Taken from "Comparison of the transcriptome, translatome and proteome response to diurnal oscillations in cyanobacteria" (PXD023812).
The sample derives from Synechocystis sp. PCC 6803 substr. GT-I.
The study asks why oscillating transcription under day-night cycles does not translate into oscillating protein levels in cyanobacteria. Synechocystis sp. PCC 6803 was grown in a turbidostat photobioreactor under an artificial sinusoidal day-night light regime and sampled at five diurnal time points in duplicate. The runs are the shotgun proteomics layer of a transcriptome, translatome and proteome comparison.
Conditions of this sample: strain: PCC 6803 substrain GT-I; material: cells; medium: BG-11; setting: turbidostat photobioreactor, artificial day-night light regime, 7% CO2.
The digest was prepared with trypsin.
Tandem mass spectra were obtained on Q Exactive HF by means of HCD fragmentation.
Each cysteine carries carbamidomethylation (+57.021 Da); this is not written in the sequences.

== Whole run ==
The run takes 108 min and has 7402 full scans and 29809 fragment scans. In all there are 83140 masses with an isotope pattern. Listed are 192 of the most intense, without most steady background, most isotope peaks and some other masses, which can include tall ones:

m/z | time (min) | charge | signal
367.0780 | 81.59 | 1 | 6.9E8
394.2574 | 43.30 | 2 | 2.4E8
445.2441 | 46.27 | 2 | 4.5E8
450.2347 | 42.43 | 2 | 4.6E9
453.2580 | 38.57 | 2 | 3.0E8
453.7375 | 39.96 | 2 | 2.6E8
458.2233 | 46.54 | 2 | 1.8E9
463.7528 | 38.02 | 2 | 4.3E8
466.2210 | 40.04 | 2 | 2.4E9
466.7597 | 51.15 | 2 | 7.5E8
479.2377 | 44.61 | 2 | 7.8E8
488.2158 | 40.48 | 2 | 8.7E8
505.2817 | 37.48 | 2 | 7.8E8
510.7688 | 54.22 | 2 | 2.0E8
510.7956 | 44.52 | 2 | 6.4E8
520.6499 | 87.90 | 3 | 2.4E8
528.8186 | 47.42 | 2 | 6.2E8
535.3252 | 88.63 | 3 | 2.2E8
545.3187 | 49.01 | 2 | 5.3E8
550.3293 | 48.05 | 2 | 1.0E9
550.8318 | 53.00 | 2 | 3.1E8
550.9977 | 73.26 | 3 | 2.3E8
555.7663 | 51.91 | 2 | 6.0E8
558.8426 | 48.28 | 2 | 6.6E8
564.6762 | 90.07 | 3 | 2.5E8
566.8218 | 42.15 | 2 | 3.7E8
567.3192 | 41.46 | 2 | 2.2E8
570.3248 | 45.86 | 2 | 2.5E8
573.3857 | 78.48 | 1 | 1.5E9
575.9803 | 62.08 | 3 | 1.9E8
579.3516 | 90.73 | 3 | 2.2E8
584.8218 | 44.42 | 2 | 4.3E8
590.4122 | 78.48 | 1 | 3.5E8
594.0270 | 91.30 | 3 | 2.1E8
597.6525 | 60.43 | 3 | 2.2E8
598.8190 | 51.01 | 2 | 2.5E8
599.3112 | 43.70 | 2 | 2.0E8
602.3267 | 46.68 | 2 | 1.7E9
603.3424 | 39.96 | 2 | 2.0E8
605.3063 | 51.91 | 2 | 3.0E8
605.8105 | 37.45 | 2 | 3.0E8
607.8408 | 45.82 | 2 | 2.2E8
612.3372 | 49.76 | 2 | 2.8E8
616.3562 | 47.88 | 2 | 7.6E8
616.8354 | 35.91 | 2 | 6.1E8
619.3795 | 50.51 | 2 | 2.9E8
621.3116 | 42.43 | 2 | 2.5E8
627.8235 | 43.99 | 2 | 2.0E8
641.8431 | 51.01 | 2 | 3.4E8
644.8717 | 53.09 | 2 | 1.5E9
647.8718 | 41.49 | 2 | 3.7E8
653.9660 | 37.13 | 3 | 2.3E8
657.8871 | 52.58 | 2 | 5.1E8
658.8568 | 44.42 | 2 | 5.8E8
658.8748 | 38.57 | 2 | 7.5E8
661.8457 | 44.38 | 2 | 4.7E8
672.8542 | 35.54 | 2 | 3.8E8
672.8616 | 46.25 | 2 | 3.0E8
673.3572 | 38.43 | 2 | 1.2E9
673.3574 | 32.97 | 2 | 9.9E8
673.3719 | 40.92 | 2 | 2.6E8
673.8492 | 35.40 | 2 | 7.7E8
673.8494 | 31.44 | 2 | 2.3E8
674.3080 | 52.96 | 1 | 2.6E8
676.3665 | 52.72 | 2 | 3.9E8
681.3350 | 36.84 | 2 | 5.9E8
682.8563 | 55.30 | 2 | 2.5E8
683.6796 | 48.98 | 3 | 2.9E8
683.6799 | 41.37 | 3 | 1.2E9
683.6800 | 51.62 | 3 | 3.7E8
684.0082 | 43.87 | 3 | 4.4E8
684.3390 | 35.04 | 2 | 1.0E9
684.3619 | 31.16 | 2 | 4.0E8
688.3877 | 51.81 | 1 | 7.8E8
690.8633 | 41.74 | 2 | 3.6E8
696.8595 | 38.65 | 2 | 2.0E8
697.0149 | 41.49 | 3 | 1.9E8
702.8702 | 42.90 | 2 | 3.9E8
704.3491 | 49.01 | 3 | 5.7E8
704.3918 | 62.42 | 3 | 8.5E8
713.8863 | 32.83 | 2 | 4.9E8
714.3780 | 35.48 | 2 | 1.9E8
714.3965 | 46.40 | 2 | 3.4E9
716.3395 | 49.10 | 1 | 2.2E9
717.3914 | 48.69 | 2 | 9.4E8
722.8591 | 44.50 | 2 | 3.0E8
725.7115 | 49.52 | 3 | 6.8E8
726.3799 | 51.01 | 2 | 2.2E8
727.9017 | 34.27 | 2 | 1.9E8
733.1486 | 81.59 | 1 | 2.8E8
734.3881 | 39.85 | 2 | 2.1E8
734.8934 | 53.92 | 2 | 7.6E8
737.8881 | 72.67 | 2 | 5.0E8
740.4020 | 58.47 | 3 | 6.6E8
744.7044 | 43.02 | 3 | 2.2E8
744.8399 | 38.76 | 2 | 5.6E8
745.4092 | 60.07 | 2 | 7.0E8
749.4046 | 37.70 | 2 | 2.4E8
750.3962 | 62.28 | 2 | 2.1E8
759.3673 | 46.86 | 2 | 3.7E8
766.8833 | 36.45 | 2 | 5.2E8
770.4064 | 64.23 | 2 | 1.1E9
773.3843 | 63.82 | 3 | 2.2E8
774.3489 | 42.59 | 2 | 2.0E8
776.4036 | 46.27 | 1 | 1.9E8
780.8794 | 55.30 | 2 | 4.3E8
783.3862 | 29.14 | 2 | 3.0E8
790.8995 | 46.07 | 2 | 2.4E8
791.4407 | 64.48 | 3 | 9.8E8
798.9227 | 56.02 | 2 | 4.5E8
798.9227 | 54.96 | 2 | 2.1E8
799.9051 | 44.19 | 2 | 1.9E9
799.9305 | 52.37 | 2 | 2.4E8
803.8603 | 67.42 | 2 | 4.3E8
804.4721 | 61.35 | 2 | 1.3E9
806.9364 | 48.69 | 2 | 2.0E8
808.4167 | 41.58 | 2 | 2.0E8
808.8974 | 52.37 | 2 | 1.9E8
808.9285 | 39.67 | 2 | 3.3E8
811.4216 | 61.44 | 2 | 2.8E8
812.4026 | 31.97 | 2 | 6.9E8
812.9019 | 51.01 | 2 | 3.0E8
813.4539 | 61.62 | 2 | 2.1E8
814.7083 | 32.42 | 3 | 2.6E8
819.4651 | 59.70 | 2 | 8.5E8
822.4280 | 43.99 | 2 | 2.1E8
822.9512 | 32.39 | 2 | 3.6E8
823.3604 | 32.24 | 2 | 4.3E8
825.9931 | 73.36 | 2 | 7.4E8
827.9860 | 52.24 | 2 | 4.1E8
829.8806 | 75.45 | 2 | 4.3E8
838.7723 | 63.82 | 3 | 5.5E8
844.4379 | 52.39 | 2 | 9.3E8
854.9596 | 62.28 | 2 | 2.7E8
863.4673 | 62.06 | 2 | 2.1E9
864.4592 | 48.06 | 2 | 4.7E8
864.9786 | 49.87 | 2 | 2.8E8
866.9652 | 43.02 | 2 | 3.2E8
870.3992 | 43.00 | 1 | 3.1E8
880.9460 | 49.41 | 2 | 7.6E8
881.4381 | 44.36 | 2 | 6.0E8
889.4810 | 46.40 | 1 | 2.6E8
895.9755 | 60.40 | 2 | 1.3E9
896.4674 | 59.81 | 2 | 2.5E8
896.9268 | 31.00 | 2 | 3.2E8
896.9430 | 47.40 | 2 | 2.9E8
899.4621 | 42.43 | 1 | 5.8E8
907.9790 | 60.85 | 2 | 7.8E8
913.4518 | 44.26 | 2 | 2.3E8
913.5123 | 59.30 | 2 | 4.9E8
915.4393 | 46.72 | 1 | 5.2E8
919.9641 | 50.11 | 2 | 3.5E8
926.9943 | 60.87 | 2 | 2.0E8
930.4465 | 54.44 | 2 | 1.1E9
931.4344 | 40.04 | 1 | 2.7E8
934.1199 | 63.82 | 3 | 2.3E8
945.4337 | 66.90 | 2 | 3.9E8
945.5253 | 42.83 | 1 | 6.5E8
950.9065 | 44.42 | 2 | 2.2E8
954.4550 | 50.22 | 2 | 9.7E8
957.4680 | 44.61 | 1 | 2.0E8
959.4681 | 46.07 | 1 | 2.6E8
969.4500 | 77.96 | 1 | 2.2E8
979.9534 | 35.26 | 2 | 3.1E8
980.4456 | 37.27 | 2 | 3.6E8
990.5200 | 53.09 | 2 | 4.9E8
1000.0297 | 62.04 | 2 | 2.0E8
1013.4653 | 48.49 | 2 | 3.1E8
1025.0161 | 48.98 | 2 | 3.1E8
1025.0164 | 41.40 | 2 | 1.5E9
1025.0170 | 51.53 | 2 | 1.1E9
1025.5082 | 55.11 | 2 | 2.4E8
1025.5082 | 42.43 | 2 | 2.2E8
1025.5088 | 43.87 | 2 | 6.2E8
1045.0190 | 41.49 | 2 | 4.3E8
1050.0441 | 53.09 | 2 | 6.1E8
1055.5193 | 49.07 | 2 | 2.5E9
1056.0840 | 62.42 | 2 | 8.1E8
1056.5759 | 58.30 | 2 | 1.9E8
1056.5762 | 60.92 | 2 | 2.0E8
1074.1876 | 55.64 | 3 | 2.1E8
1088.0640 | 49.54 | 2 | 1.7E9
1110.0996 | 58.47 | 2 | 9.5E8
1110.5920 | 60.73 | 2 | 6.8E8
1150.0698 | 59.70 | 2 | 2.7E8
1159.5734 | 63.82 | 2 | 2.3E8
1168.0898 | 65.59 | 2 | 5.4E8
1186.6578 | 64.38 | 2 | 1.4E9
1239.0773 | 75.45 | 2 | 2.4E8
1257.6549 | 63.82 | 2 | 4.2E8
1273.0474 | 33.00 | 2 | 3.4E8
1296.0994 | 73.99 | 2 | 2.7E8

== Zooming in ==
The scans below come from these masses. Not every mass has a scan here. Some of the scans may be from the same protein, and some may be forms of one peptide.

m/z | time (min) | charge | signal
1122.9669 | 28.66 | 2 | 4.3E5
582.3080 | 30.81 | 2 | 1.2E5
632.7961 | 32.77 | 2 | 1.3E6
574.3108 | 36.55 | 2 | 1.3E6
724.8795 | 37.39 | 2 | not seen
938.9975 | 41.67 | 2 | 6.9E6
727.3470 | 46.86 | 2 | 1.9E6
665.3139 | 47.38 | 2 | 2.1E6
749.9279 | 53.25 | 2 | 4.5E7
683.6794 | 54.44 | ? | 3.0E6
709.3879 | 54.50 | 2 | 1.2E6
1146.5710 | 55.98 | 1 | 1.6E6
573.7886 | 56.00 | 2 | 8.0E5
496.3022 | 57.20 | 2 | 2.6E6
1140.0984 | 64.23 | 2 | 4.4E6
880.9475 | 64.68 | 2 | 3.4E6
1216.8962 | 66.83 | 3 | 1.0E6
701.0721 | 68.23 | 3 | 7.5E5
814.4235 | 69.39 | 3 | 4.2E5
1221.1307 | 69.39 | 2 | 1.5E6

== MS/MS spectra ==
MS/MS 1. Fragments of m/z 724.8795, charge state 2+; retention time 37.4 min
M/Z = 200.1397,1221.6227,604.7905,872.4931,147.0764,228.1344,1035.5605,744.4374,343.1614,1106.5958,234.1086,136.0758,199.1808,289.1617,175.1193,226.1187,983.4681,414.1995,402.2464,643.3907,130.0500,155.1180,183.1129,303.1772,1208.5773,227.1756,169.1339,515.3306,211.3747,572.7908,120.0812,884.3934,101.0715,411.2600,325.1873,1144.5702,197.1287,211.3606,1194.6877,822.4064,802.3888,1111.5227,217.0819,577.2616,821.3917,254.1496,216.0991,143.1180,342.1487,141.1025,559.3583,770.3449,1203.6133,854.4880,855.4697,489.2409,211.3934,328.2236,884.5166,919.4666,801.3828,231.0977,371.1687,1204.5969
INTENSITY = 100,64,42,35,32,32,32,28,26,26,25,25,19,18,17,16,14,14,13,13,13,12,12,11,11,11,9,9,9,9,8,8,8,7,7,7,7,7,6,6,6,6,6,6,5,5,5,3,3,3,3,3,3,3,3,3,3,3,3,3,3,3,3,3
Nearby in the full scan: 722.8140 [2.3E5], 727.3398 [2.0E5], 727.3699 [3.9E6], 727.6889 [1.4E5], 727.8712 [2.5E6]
Assigned peaks: [(175.1193, "y1 +R"), (289.1617, "y2 +N"), (402.2464, "y3 +I"), (515.3306, "y4 +L"), (643.3907, "y5 +Q"), (744.4374, "y6 +T"), (872.4931, "y7 +Q"), (1035.5605, "y8 +Y"), (1106.5958, "y9 +A"), (1221.6227, "y10 +D"), (228.1344, "b2 +NI"), (343.1614, "b3 +D"), (414.1995, "b4 +A"), (577.2616, "b5 +Y"), (854.4880, "y7-H2O"), (855.4697, "y7-NH3"), (1203.6133, "y10-H2O"), (1204.5969, "y10-NH3"), (200.1397, "a2"), (199.1808, "int LI-CO"), (227.1756, "int LI"), (101.0715, "imm. Q"), (136.0758, "imm. Y")]
Leading candidate: NIDAYQTQLINR
Est. probability: 99%
Other contenders: -
Apparently also in the isolation window: AGLPQVNYM[Oxidation]GVER (2+), giving y7 884.3934, y8 983.4681, y9 1111.5227, y10 1208.5773

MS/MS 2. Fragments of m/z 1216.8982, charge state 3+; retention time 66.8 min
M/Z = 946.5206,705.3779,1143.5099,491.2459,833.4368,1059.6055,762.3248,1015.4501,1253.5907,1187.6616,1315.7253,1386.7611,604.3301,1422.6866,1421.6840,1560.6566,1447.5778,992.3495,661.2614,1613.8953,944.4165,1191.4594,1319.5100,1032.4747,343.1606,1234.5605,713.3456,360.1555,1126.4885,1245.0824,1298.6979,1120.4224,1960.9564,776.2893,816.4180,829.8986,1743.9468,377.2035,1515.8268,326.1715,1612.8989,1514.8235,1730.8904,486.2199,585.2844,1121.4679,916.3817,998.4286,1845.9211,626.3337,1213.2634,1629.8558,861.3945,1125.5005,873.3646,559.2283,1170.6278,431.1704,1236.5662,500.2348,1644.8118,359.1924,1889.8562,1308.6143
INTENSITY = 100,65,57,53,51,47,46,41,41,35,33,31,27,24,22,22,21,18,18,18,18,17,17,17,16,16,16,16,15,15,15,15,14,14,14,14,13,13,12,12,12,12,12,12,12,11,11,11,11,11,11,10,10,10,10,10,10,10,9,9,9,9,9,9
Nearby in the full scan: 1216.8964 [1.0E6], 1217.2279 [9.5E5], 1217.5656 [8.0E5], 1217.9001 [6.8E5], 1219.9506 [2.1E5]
Assigned peaks: [(377.2035, "y3 +ETK"), (491.2459, "y4 +N"), (604.3301, "y5 +L"), (705.3779, "y6 +T"), (833.4368, "y7 +Q"), (946.5206, "y8 +L"), (1059.6055, "y9 +I"), (1187.6616, "y10 +Q"), (1315.7253, "y11 +Q"), (1386.7611, "y12 +A"), (1514.8235, "y13 +Q"), (1629.8558, "y14 +D"), (1730.8904, "y15 +T"), (1845.9211, "y16 +D"), (1960.9564, "y17 +D"), (1253.5907, "y21++"), (343.1606, "b3 +VQD"), (585.2844, "b5 +LE"), (713.3456, "b6 +Q"), (944.4165, "b8 +CA"), (1015.4501, "b9 +A"), (1143.5099, "b10 +Q"), (359.1924, "y3-H2O"), (816.4180, "y7-NH3"), (1170.6278, "y10-NH3"), (1298.6979, "y11-NH3"), (1245.0824, "y21-NH3++"), (1308.6143, "y22-H2O++"), (998.4286, "b9-NH3"), (1125.5005, "b10-H2O"), (1126.4885, "b10-NH3"), (360.1555, "int PDF"), (431.1704, "int QCAA"), (486.2199, "int QDLE"), (661.2614, "int PDFWD"), (776.2893, "int PDFWDD"), (1515.8268, "y13 isotope")]
Leading candidate: VQDLEQCAAQPDFWDDTDQAQQILQTLNETK
Est. probability: 99%
Other contenders: -

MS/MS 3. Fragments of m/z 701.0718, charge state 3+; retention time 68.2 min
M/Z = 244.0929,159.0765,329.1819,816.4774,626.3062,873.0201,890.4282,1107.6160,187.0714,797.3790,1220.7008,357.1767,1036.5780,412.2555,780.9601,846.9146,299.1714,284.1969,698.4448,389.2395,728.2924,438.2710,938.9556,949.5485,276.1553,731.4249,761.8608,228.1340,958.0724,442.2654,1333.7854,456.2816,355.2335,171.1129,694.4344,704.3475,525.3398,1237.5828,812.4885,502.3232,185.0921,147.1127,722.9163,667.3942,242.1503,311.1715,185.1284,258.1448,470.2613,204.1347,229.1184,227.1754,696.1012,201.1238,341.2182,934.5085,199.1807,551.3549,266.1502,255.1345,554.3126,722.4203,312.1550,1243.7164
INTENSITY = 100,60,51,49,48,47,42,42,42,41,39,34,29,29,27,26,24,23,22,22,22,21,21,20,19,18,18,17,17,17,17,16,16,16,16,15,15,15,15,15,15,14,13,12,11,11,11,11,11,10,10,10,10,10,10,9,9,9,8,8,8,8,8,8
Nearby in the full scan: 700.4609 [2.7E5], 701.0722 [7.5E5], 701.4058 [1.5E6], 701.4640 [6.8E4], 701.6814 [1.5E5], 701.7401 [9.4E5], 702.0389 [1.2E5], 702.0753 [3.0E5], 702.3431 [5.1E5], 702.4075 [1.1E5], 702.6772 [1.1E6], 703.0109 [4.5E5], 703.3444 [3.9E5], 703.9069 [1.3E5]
Assigned peaks: [(147.1127, "y1 +K"), (276.1553, "y2 +E"), (389.2395, "y3 +L"), (502.3232, "y4 +L"), (698.4448, "y6 +PV"), (812.4885, "y7 +N"), (949.5485, "y8 +H"), (1036.5780, "y9 +S"), (1107.6160, "y10 +A"), (554.3126, "y10++"), (1220.7008, "y11 +L"), (1333.7854, "y12 +I"), (667.3942, "y12++"), (731.4249, "y13++ +Q"), (780.9601, "y14++ +V"), (816.4774, "y15++ +A"), (873.0201, "y16++ +L"), (958.0724, "y18++ +GL"), (187.0714, "b2 +N[Deamidated]A"), (244.0929, "b3 +G"), (357.1767, "b4 +L"), (470.2613, "b5 +L"), (258.1448, "y2-H2O"), (722.4203, "y13-H2O++"), (722.9163, "y13-NH3++"), (159.0765, "a2"), (329.1819, "a4"), (442.2654, "a5"), (171.1129, "int GL"), (185.1284, "int LA"), (199.1807, "int LL-CO"), (227.1754, "int LL"), (228.1340, "int VQ"), (242.1503, "int QI"), (284.1969, "int GLL"), (299.1714, "int AVQ"), (311.1715, "int NPV"), (341.2182, "int VQI"), (355.2335, "int QIL"), (412.2555, "int LAVQ")]
Leading candidate: N[Deamidated]AGLLAVQILASHNPVLLEK
Est. probability: 95%
Other contenders: -

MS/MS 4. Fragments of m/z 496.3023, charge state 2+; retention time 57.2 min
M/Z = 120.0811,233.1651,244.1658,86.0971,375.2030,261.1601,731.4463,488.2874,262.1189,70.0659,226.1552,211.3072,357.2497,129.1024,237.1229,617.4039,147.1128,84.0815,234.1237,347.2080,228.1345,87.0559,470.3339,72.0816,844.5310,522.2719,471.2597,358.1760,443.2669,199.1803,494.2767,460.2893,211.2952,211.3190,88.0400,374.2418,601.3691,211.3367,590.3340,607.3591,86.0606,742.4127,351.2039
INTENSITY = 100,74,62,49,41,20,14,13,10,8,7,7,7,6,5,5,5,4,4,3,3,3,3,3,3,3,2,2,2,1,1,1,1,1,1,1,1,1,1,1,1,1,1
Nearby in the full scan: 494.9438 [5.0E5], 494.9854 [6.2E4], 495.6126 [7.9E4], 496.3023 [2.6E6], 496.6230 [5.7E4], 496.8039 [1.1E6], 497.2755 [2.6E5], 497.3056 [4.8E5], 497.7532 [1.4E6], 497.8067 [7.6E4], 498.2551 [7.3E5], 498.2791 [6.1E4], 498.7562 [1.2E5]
Assigned peaks: [(147.1128, "y1 +K"), (244.1658, "y2 +P"), (357.2497, "y3 +I"), (470.3339, "y4 +L"), (617.4039, "y5 +F"), (731.4463, "y6 +N"), (844.5310, "y7 +L"), (261.1601, "b2 +FL"), (375.2030, "b3 +N"), (522.2719, "b4 +F"), (129.1024, "y1-H2O"), (226.1552, "y2-H2O"), (358.1760, "b3-NH3"), (233.1651, "a2"), (347.2080, "a3"), (494.2767, "a4"), (228.1345, "int LN"), (234.1237, "int NF-CO"), (262.1189, "int NF"), (374.2418, "int FLI"), (488.2874, "int LNFL"), (70.0659, "imm. P"), (84.0815, "imm. K-NH3"), (86.0971, "imm. L/I"), (87.0559, "imm. N"), (120.0811, "imm. F")]
Leading candidate: FLNFLIPK
Est. probability: 99%
Other contenders: -

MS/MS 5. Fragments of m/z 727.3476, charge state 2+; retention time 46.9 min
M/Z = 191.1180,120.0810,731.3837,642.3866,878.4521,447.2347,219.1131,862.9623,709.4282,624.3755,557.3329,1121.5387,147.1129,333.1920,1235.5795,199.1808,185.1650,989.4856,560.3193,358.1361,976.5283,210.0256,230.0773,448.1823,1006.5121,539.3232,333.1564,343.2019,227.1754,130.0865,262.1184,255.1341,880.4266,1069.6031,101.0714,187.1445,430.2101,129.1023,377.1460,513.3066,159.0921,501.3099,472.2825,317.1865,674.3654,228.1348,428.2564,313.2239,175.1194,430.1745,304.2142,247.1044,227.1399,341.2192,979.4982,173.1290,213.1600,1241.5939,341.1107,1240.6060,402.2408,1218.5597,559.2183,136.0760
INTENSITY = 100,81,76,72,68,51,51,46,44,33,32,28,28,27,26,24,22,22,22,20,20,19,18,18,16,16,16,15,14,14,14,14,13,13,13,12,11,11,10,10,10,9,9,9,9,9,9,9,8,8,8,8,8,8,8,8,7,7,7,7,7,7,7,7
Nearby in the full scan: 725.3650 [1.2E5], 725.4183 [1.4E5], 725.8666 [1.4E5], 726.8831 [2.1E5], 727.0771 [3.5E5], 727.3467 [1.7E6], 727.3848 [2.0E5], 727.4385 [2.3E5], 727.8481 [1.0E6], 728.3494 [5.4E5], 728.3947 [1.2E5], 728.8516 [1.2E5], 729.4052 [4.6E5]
Assigned peaks: [(147.1129, "y1 +K"), (333.1920, "y2 +W"), (447.2347, "y3 +N"), (560.3193, "y4 +I"), (674.3654, "y5 +N"), (731.3837, "y6 +G"), (878.4521, "y7 +F"), (1006.5121, "y8 +Q"), (1121.5387, "y9 +D"), (1235.5795, "y10 +N"), (219.1131, "b2 +AF"), (333.1564, "b3 +N"), (448.1823, "b4 +D"), (129.1023, "y1-H2O"), (130.0865, "y1-NH3"), (430.2101, "y3-NH3"), (989.4856, "y8-NH3"), (1218.5597, "y10-NH3"), (430.1745, "b4-H2O"), (559.2183, "b5-NH3"), (191.1180, "a2"), (228.1348, "int NI"), (230.0773, "int ND"), (262.1184, "int FN"), (358.1361, "int NDQ"), (377.1460, "int FND"), (101.0714, "imm. Q"), (120.0810, "imm. F"), (159.0921, "imm. W")]
Leading candidate: AFNDQFGNINWK
Est. probability: 99%
Other contenders: -

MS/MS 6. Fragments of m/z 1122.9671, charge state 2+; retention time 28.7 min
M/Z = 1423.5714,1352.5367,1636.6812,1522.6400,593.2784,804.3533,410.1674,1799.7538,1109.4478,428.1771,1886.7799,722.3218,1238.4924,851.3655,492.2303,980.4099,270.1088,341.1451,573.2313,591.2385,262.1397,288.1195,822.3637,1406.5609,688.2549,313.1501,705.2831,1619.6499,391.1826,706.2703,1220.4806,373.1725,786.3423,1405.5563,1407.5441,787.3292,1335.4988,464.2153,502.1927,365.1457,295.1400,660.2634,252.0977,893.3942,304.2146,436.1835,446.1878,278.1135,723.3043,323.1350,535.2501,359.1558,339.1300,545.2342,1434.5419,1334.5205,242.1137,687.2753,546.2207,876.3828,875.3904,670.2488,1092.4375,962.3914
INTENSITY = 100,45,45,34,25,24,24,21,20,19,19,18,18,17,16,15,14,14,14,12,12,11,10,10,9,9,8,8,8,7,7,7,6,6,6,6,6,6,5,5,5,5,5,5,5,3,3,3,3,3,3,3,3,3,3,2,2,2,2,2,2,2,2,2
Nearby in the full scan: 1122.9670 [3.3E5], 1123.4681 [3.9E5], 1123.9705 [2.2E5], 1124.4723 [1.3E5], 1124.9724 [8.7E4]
Assigned peaks: [(262.1397, "y2 +DK"), (391.1826, "y3 +E"), (492.2303, "y4 +T"), (593.2784, "y5 +T"), (722.3218, "y6 +E"), (851.3655, "y7 +E"), (980.4099, "y8 +E"), (1109.4478, "y9 +E"), (1238.4924, "y10 +E"), (1352.5367, "y11 +N"), (1423.5714, "y12 +A"), (1522.6400, "y13 +V"), (1636.6812, "y14 +N"), (1799.7538, "y15 +Y"), (1886.7799, "y16 +S"), (288.1195, "b3 +EGT"), (359.1558, "b4 +A"), (446.1878, "b5 +S"), (822.3637, "b8 +YNV"), (893.3942, "b9 +A"), (373.1725, "y3-H2O"), (962.3914, "y8-H2O"), (1220.4806, "y10-H2O"), (1334.5205, "y11-H2O"), (1335.4988, "y11-NH3"), (1405.5563, "y12-H2O"), (1619.6499, "y14-NH3"), (270.1088, "b3-H2O"), (341.1451, "b4-H2O"), (428.1771, "b5-H2O"), (591.2385, "b6-H2O"), (705.2831, "b7-H2O"), (706.2703, "b7-NH3"), (804.3533, "b8-H2O"), (875.3904, "b9-H2O"), (876.3828, "b9-NH3"), (278.1135, "int YN"), (365.1457, "int SYN"), (436.1835, "int ASYN"), (464.2153, "int SYNV"), (1406.5609, "y12-H2O isotope")]
Leading candidate: EGTASYNVANEEEEETTEDK
Est. probability: 99%
Other contenders: -

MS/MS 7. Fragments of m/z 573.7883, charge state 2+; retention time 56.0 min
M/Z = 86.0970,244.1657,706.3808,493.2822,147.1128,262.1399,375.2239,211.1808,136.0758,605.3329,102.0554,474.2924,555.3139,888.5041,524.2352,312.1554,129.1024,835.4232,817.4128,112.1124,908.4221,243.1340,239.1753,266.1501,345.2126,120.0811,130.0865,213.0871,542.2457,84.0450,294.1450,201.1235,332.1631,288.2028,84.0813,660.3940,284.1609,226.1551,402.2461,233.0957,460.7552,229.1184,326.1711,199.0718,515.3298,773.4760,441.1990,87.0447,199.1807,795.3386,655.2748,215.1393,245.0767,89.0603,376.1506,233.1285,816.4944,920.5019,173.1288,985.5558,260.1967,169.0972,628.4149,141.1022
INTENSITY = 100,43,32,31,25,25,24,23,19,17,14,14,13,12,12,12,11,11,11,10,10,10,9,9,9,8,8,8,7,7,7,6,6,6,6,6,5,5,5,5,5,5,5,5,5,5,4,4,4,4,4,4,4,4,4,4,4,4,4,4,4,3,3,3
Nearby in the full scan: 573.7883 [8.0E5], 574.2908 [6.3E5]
Assigned peaks: [(147.1128, "y1 +K"), (262.1399, "y2 +D"), (375.2239, "y3 +L"), (474.2924, "y4 +V"), (605.3329, "y5 +M"), (706.3808, "y6 +T"), (835.4232, "y7 +E"), (199.0718, "b2 +[Gln->pyro-Glu]-QS"), (312.1554, "b3 +L"), (441.1990, "b4 +E"), (542.2457, "b5 +T"), (129.1024, "y1-H2O"), (130.0865, "y1-NH3"), (817.4128, "y7-H2O"), (294.1450, "b3-H2O"), (524.2352, "b5-H2O"), (655.2748, "b6-H2O"), (84.0450, "a1"), (284.1609, "a3"), (173.1288, "int SL-CO"), (201.1235, "int SL"), (215.1393, "int LE-CO"), (229.1184, "int LD"), (233.0957, "int TM"), (243.1340, "int LE"), (332.1631, "int TMV"), (84.0813, "imm. K-NH3"), (86.0970, "imm. L/I"), (102.0554, "imm. E")]
Leading candidate: [Gln->pyro-Glu]-QSLETMVLDK
Est. probability: 99%
Other contenders: -
Apparently also in the isolation window: ESLSTLLGLGR (2+), giving y4 402.2461, y5 515.3298, y6 628.4149, y8 816.4944

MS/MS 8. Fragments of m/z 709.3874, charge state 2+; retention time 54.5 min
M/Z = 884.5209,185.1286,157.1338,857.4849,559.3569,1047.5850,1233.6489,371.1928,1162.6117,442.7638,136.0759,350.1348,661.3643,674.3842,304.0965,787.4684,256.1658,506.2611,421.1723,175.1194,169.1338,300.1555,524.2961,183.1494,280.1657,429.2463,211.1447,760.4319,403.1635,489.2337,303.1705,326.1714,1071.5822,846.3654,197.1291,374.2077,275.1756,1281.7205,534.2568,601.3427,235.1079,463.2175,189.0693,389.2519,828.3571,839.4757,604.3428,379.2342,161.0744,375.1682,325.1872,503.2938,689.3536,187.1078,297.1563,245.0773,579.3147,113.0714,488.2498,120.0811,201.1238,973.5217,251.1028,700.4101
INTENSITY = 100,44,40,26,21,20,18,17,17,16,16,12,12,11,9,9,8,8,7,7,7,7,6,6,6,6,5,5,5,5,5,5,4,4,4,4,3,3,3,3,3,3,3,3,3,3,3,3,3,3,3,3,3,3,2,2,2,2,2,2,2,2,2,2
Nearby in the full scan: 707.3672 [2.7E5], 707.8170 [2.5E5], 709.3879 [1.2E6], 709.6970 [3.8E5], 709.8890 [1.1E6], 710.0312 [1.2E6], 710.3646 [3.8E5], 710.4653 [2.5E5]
Assigned peaks: [(175.1194, "y1 +R"), (389.2519, "y3 +TL"), (559.3569, "y5 +GL"), (674.3842, "y6 +D"), (787.4684, "y7 +L"), (884.5209, "y8 +P"), (442.7638, "y8++"), (1047.5850, "y9 +Y"), (524.2961, "y9++"), (1162.6117, "y10 +D"), (1233.6489, "y11 +A"), (185.1286, "b2 +AL"), (256.1658, "b3 +A"), (371.1928, "b4 +D"), (534.2568, "b5 +Y"), (157.1338, "a2"), (506.2611, "a5"), (183.1494, "int PL-CO"), (211.1447, "int PL"), (300.1555, "int LAD"), (326.1714, "int PLD"), (350.1348, "int ADY"), (374.2077, "int YPL"), (463.2175, "int LADY"), (489.2337, "int DYPL"), (136.0759, "imm. Y")]
Leading candidate: ALADYPLDGLTLR
Est. probability: 99%
Other contenders: -

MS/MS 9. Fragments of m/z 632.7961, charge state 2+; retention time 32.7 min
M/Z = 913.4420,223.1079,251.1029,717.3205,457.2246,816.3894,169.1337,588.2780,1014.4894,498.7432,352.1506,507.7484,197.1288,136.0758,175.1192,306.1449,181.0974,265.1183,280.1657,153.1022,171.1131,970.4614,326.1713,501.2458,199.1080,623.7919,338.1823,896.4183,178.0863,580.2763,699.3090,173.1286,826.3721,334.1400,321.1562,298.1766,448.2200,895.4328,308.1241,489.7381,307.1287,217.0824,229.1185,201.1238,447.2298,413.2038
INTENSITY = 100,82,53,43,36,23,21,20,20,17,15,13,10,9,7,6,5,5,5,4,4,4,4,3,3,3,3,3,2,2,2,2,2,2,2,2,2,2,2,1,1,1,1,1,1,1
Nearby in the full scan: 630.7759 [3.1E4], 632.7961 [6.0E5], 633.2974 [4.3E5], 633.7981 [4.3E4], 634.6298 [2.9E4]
Assigned peaks: [(175.1192, "y1 +R"), (338.1823, "y2 +Y"), (501.2458, "y3 +Y"), (588.2780, "y4 +S"), (717.3205, "y5 +E"), (816.3894, "y6 +V"), (913.4420, "y7 +P"), (457.2246, "y7++"), (1014.4894, "y8 +T"), (507.7484, "y8++"), (251.1029, "b2 +SY"), (352.1506, "b3 +T"), (321.1562, "y2-NH3"), (699.3090, "y5-H2O"), (895.4328, "y7-H2O"), (896.4183, "y7-NH3"), (448.2200, "y7-H2O++"), (498.7432, "y8-H2O++"), (580.2763, "y9-H2O++"), (334.1400, "b3-H2O"), (223.1079, "a2"), (623.7919, "p-H2O++"), (169.1337, "int PV-CO"), (171.1131, "int TP-CO"), (181.0974, "int TP-H2O"), (197.1288, "int PV"), (199.1080, "int TP"), (201.1238, "int VE-CO"), (217.0824, "int ES"), (229.1185, "int VE"), (265.1183, "int YT"), (280.1657, "int TPV-H2O"), (298.1766, "int TPV"), (326.1713, "int PVE"), (413.2038, "int PVES"), (136.0758, "imm. Y")]
Leading candidate: SYTPVESYYR
Est. probability: 99%
Other contenders: -

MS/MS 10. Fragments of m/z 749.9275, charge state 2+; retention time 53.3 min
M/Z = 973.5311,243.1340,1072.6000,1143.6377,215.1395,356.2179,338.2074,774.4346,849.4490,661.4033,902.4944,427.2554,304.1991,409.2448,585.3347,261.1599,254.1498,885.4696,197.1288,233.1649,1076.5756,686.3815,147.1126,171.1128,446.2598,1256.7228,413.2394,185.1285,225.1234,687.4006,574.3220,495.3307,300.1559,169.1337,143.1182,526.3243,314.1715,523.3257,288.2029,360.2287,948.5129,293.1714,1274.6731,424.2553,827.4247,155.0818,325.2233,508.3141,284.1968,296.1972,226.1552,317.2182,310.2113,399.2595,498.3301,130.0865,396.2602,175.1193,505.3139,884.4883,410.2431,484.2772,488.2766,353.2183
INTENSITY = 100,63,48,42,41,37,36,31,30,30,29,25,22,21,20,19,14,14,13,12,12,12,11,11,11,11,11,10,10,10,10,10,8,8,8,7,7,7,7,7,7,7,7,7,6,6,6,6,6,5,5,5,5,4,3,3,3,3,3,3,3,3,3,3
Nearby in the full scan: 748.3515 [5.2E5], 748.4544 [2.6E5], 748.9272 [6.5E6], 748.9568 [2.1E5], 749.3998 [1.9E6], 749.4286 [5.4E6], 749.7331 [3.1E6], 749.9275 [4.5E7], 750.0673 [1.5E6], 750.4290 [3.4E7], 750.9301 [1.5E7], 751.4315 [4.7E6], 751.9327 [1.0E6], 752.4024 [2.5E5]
Assigned peaks: [(147.1126, "y1 +K"), (317.2182, "y3 +AV"), (446.2598, "y4 +E"), (574.3220, "y5 +Q"), (687.4006, "y6 +L"), (774.4346, "y7 +S"), (902.4944, "y8 +Q"), (973.5311, "y9 +A"), (1072.6000, "y10 +V"), (1143.6377, "y11 +A"), (1256.7228, "y12 +L"), (243.1340, "b2 +EL"), (356.2179, "b3 +L"), (427.2554, "b4 +A"), (526.3243, "b5 +V"), (130.0865, "y1-NH3"), (884.4883, "y8-H2O"), (885.4696, "y8-NH3"), (225.1234, "b2-H2O"), (338.2074, "b3-H2O"), (409.2448, "b4-H2O"), (508.3141, "b5-H2O"), (215.1395, "a2"), (399.2595, "a4"), (498.3301, "a5"), (143.1182, "int AV-CO"), (171.1128, "int AV"), (185.1285, "int LA"), (284.1968, "int LAV"), (300.1559, "int EAV")]
Leading candidate: ELLAVAQSLQEAVK
Est. probability: 99%
Other contenders: -
Apparently also in the isolation window: LFVLNSPSNPTGAVYTPAEIR (3+), giving y1 175.1193, b2 261.1599, y2 288.2029, b3 360.2287, y5 585.3347, y6 686.3815, y7 849.4490, y8 948.5129, y10 1076.5756, y12 1274.6731

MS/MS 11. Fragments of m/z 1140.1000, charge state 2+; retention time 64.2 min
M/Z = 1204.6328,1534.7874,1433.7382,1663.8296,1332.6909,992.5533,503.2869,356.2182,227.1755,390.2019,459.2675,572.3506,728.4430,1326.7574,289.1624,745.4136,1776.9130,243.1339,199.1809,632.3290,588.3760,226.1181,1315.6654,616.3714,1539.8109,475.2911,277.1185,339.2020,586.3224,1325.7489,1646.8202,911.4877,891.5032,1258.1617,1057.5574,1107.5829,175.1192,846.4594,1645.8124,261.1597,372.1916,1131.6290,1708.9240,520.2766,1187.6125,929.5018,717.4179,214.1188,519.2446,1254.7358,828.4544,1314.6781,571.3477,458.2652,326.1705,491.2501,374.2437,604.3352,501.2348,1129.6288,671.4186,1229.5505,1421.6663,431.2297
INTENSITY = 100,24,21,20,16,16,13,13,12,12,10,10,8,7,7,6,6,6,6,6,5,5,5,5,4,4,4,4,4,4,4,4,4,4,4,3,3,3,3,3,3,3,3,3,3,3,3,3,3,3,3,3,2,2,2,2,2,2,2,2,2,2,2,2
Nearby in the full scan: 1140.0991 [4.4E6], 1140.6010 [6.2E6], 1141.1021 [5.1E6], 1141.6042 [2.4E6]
Assigned peaks: [(175.1192, "y1 +R"), (289.1624, "y2 +N"), (459.2675, "y4 +GI"), (572.3506, "y5 +L"), (671.4186, "y6 +V"), (728.4430, "y7 +G"), (891.5032, "y8 +Y"), (992.5533, "y9 +T"), (1107.5829, "y10 +D"), (1204.6328, "y11 +P"), (1332.6909, "y12 +Q"), (1433.7382, "y13 +T"), (1534.7874, "y14 +T"), (1663.8296, "y15 +E"), (1776.9130, "y16 +L"), (227.1755, "b2 +LL"), (356.2182, "b3 +E"), (503.2869, "b4 +F"), (616.3714, "b5 +L"), (745.4136, "b6 +E"), (846.4594, "b7 +T"), (1187.6125, "y11-NH3"), (1314.6781, "y12-H2O"), (1315.6654, "y12-NH3"), (1645.8124, "y15-H2O"), (828.4544, "b7-H2O"), (929.5018, "b8-H2O"), (1057.5574, "b9-H2O"), (199.1809, "a2"), (475.2911, "a4"), (588.3760, "a5"), (717.4179, "a6"), (226.1181, "int QP"), (243.1339, "int LE"), (261.1597, "int FL"), (277.1185, "int EF"), (372.1916, "int LEF-H2O"), (390.2019, "int LEF"), (491.2501, "int FLET"), (519.2446, "int EFLE"), (1646.8202, "y15-H2O isotope")]
Leading candidate: LLEFLETTQPDTYGVLGINR
Est. probability: 99%
Other contenders: -

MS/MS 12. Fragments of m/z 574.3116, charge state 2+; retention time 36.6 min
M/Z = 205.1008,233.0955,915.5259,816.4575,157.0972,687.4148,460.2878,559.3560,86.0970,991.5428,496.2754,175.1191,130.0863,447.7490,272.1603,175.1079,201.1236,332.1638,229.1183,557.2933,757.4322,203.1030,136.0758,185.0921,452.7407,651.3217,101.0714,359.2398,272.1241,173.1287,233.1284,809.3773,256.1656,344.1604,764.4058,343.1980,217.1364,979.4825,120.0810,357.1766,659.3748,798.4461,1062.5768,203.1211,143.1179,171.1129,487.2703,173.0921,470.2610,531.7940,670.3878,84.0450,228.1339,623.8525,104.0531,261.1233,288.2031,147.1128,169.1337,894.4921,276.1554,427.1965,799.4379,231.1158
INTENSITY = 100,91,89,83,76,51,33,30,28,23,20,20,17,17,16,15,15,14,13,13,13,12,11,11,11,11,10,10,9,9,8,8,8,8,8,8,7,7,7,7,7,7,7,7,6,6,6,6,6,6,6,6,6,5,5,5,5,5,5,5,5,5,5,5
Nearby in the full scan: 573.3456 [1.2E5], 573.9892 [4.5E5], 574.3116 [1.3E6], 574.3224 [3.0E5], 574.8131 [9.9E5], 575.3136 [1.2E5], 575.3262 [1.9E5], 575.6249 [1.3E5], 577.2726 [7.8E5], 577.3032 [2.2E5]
Assigned peaks: [(175.1191, "y1 +R"), (288.2031, "y2 +L"), (359.2398, "y3 +A"), (460.2878, "y4 +T"), (559.3560, "y5 +V"), (687.4148, "y6 +Q"), (816.4575, "y7 +E"), (915.5259, "y8 +V"), (233.0955, "b2 +TM"), (332.1638, "b3 +V"), (670.3878, "y6-NH3"), (798.4461, "y7-H2O"), (799.4379, "y7-NH3"), (205.1008, "a2"), (173.0921, "int TA"), (173.1287, "int VT-CO"), (201.1236, "int VT"), (203.1211, "int MV-CO"), (228.1339, "int QV"), (229.1183, "int VE"), (231.1158, "int MV"), (272.1603, "int VTA"), (357.1766, "int VEQ"), (84.0450, "imm. E-H2O"), (86.0970, "imm. L/I"), (101.0714, "imm. Q"), (104.0531, "imm. M")]
Leading candidate: TMVEQVTALR
Est. probability: 99%
Other contenders: -

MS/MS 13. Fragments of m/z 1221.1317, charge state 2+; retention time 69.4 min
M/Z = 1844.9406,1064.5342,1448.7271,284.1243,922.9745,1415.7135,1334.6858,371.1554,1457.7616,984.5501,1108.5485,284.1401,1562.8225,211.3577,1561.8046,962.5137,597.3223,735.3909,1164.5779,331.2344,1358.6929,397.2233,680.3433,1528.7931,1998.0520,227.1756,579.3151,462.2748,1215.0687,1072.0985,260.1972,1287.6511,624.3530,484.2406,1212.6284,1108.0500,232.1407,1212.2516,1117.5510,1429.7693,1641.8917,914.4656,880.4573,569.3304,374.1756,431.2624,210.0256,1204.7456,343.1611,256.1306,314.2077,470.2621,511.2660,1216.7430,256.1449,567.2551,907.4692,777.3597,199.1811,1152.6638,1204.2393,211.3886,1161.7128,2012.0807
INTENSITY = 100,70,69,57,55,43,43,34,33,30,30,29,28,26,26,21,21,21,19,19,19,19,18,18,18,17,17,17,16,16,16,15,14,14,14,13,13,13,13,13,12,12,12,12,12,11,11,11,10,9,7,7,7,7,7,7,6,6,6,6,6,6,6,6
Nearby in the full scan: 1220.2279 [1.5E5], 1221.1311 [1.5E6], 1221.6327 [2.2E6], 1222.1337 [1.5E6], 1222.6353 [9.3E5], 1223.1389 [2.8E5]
Assigned peaks: [(260.1972, "y2 +LK"), (331.2344, "y3 +A"), (462.2748, "y4 +M"), (735.3909, "y6 +CL"), (962.5137, "y8 +NL"), (1164.5779, "y10 +SD"), (1334.6858, "y12 +LG"), (1448.7271, "y13 +N"), (1561.8046, "y14 +L"), (1844.9406, "y16 +PW"), (922.9745, "y16++"), (1064.5342, "y19++ +PGE"), (1108.0500, "y20++ +S"), (227.1756, "b2 +LL"), (314.2077, "b3 +S"), (597.3223, "b6 +PGE"), (880.4573, "b8 +PW"), (914.4656, "y16-NH3++"), (579.3151, "b6-H2O"), (199.1811, "a2"), (569.3304, "a6"), (1212.6284, "p-NH3++"), (256.1449, "int PW-CO"), (284.1243, "int PGE"), (284.1401, "int PW"), (343.1611, "int DNL"), (371.1554, "int SPGE"), (397.2233, "int PWL"), (511.2660, "int PWLN"), (567.2551, "int PGEPW"), (624.3530, "int PWLNL"), (680.3433, "int PGEPWL"), (1108.5485, "y20++ isotope")]
Leading candidate: LLSPGEPWLNLGSDNLCLMALK
Est. probability: 99%
Other contenders: -

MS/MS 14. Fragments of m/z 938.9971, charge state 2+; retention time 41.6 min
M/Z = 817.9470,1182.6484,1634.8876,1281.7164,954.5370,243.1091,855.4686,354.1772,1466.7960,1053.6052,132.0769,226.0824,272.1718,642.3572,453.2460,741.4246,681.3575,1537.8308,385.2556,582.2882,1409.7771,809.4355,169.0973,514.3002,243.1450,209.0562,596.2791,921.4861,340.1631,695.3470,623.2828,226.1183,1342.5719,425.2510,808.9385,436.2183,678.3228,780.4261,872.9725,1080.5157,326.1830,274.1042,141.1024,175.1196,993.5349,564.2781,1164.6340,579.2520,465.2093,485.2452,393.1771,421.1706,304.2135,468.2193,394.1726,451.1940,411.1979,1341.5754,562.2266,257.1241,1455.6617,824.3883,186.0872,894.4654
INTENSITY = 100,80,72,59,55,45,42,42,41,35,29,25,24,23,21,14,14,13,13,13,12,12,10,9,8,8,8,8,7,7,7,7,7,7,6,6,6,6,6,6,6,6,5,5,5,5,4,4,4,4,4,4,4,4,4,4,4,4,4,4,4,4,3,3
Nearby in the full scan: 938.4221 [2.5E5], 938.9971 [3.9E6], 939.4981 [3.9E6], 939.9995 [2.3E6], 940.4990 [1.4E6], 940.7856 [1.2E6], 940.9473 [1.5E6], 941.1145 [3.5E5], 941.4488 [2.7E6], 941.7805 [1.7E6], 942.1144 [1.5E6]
Assigned peaks: [(175.1196, "y1 +R"), (272.1718, "y2 +P"), (385.2556, "y3 +L"), (514.3002, "y4 +E"), (642.3572, "y5 +Q"), (741.4246, "y6 +V"), (855.4686, "y7 +N"), (954.5370, "y8 +V"), (1053.6052, "y9 +V"), (1182.6484, "y10 +E"), (1281.7164, "y11 +V"), (1409.7771, "y12 +Q"), (1466.7960, "y13 +G"), (1537.8308, "y14 +A"), (1634.8876, "y15 +P"), (817.9470, "y15++"), (243.1091, "b2 +NQ"), (340.1631, "b3 +P"), (411.1979, "b4 +A"), (468.2193, "b5 +G"), (596.2791, "b6 +Q"), (695.3470, "b7 +V"), (824.3883, "b8 +E"), (1164.6340, "y10-H2O"), (808.9385, "y15-H2O++"), (809.4355, "y15-NH3++"), (872.9725, "y16-H2O++"), (226.0824, "b2-NH3"), (394.1726, "b4-NH3"), (451.1940, "b5-NH3"), (579.2520, "b6-NH3"), (678.3228, "b7-NH3"), (141.1024, "int PA-CO"), (169.0973, "int PA"), (186.0872, "int GQ"), (226.1183, "int QP"), (257.1241, "int AGQ"), (354.1772, "int QPAG"), (453.2460, "int PAGQV"), (582.2882, "int PAGQVE")]
Leading candidate: NQPAGQVEVVNVQELPR
Est. probability: 99%
Other contenders: -

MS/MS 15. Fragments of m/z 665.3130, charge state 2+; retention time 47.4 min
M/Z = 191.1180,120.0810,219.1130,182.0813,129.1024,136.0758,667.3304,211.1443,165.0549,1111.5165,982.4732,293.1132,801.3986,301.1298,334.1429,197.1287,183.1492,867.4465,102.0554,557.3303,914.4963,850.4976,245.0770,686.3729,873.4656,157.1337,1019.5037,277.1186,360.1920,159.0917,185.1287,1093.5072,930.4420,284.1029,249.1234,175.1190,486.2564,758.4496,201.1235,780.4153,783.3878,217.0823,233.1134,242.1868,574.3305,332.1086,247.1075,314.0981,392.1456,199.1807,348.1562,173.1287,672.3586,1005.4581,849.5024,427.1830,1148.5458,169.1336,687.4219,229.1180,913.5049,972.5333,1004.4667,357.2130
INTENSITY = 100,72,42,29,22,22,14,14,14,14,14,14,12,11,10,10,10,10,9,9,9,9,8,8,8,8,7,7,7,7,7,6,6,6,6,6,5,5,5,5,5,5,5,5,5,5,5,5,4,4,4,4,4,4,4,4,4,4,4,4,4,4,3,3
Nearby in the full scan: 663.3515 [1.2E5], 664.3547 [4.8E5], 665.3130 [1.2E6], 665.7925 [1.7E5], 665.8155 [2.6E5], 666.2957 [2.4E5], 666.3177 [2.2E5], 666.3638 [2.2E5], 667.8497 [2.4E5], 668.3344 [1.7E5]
Assigned peaks: [(182.0813, "y1 +Y"), (667.3304, "y5"), (780.4153, "y6 +L"), (867.4465, "y7 +S"), (982.4732, "y8 +D"), (1111.5165, "y9 +E"), (219.1130, "b2 +AF"), (348.1562, "b3 +E"), (1019.5037, "b9"), (1148.5458, "b10 +E"), (293.1132, "y2-H2O"), (1093.5072, "y9-H2O"), (191.1180, "a2"), (173.1287, "int SL-CO"), (201.1235, "int SL"), (217.0823, "int ED-CO"), (229.1180, "int LD"), (242.1868, "int LK"), (245.0770, "int ED"), (249.1234, "int FE-CO"), (277.1186, "int FE"), (314.0981, "int EDS-H2O"), (332.1086, "int EDS"), (357.2130, "int KLD"), (392.1456, "int FED"), (486.2564, "int KLDE"), (102.0554, "imm. E"), (120.0810, "imm. F"), (136.0758, "imm. Y")]
Leading candidate: AFEDSLKLDEY
Est. probability: 99%
Other contenders: -

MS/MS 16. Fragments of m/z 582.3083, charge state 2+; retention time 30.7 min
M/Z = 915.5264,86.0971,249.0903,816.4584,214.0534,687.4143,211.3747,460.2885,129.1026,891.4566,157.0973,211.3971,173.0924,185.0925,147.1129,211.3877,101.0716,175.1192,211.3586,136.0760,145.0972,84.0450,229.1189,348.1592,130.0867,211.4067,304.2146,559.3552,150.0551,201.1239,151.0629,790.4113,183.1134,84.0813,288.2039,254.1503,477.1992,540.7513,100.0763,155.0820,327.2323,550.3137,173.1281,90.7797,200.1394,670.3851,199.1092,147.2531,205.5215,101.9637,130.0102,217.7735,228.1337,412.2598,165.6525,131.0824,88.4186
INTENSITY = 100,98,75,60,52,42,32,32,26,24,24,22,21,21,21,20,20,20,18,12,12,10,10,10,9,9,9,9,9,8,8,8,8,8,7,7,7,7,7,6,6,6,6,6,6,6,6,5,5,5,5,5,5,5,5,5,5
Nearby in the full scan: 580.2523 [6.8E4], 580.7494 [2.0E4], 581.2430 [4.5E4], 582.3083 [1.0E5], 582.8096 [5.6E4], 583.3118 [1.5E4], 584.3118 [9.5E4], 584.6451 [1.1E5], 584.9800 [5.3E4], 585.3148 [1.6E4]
Compared with scan 12, this peptide measures about 15.99 Da heavier. Recurring here: that scan's y1, y2, y4, y5, y6, y7 and y8. Shifted by that mass: that scan's b2 to 249.0903, b3 to 348.1592.
Assigned peaks: [(175.1192, "y1 +R"), (288.2039, "y2 +L"), (460.2885, "y4 +TA"), (559.3552, "y5 +V"), (687.4143, "y6 +Q"), (816.4584, "y7 +E"), (915.5264, "y8 +V"), (249.0903, "b2 +TM[Oxidation]"), (348.1592, "b3 +V"), (477.1992, "b4 +E"), (670.3851, "y6-NH3"), (185.0925, "b2-CH4SO"), (550.3137, "p-CH4SO++"), (145.0972, "int TA-CO"), (155.0820, "int TA-H2O"), (173.0924, "int TA"), (173.1281, "int VT-CO"), (183.1134, "int VT-H2O"), (200.1394, "int QV-CO"), (201.1239, "int VT"), (228.1337, "int QV"), (229.1189, "int VE"), (84.0450, "imm. E-H2O"), (86.0971, "imm. L/I"), (101.0716, "imm. Q")]
Leading candidate: TM[Oxidation]VEQVTALR
Est. probability: 99%
Other contenders: -

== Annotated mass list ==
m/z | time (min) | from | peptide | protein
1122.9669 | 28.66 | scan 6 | EGTASYNVANEEEEETTEDK | Type I site-specific deoxyribonuclease chain R (Q6ZE43)
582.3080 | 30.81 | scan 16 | TM[Oxidation]VEQVTALR | Uncharacterized AAA domain-containing protein ycf46 (Q55589)
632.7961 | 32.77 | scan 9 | SYTPVESYYR | Type I site-specific deoxyribonuclease chain R (Q6ZE43)
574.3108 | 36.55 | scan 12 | TMVEQVTALR | Uncharacterized AAA domain-containing protein ycf46 (Q55589)
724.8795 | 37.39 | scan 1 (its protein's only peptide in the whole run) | NIDAYQTQLINR | ccmP (rests on one peptide)
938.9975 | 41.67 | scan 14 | NQPAGQVEVVNVQELPR | Slr0013 protein (Q55671)
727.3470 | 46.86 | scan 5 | AFNDQFGNINWK | Type I site-specific deoxyribonuclease chain R (Q6ZE43)
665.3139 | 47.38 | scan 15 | AFEDSLKLDEY | Slr1398 protein (P73190)
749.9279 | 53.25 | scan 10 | ELLAVAQSLQEAVK | sll0041
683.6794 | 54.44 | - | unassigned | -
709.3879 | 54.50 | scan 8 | ALADYPLDGLTLR | ams1
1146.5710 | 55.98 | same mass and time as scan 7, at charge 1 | [Gln->pyro-Glu]-QSLETMVLDK | purE
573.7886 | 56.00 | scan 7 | [Gln->pyro-Glu]-QSLETMVLDK | purE
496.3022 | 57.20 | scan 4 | FLNFLIPK | Type I site-specific deoxyribonuclease chain R (Q6ZE43)
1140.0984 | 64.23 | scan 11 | LLEFLETTQPDTYGVLGINR | Type I site-specific deoxyribonuclease chain R (Q6ZE43)
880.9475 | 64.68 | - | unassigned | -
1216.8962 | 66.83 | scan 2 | VQDLEQCAAQPDFWDDTDQAQQILQTLNETK | prfB
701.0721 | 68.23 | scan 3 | N[Deamidated]AGLLAVQILASHNPVLLEK | purE
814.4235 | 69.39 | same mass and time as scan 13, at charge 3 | LLSPGEPWLNLGSDNLCLMALK | ams1
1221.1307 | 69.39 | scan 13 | LLSPGEPWLNLGSDNLCLMALK | ams1

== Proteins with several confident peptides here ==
- Scans 3 and 7: 2 peptides of N5-carboxyaminoimidazole ribonucleotide mutase (purE, Q55498). These scans cover residues 124-143 and 149-158 of its 176 residues.
- Scans 4, 5, 6, 9 and 11: 5 peptides of Type I site-specific deoxyribonuclease chain R (sll8049, Q6ZE43). These scans cover residues 44-63, 427-446, 513-522, 818-825 and 891-902 of its 989 residues.
- Scans 8 and 13: 2 peptides of Alpha-mannosidase (ams1, Q55528). These scans cover residues 80-92 and 956-977 of its 1042 residues.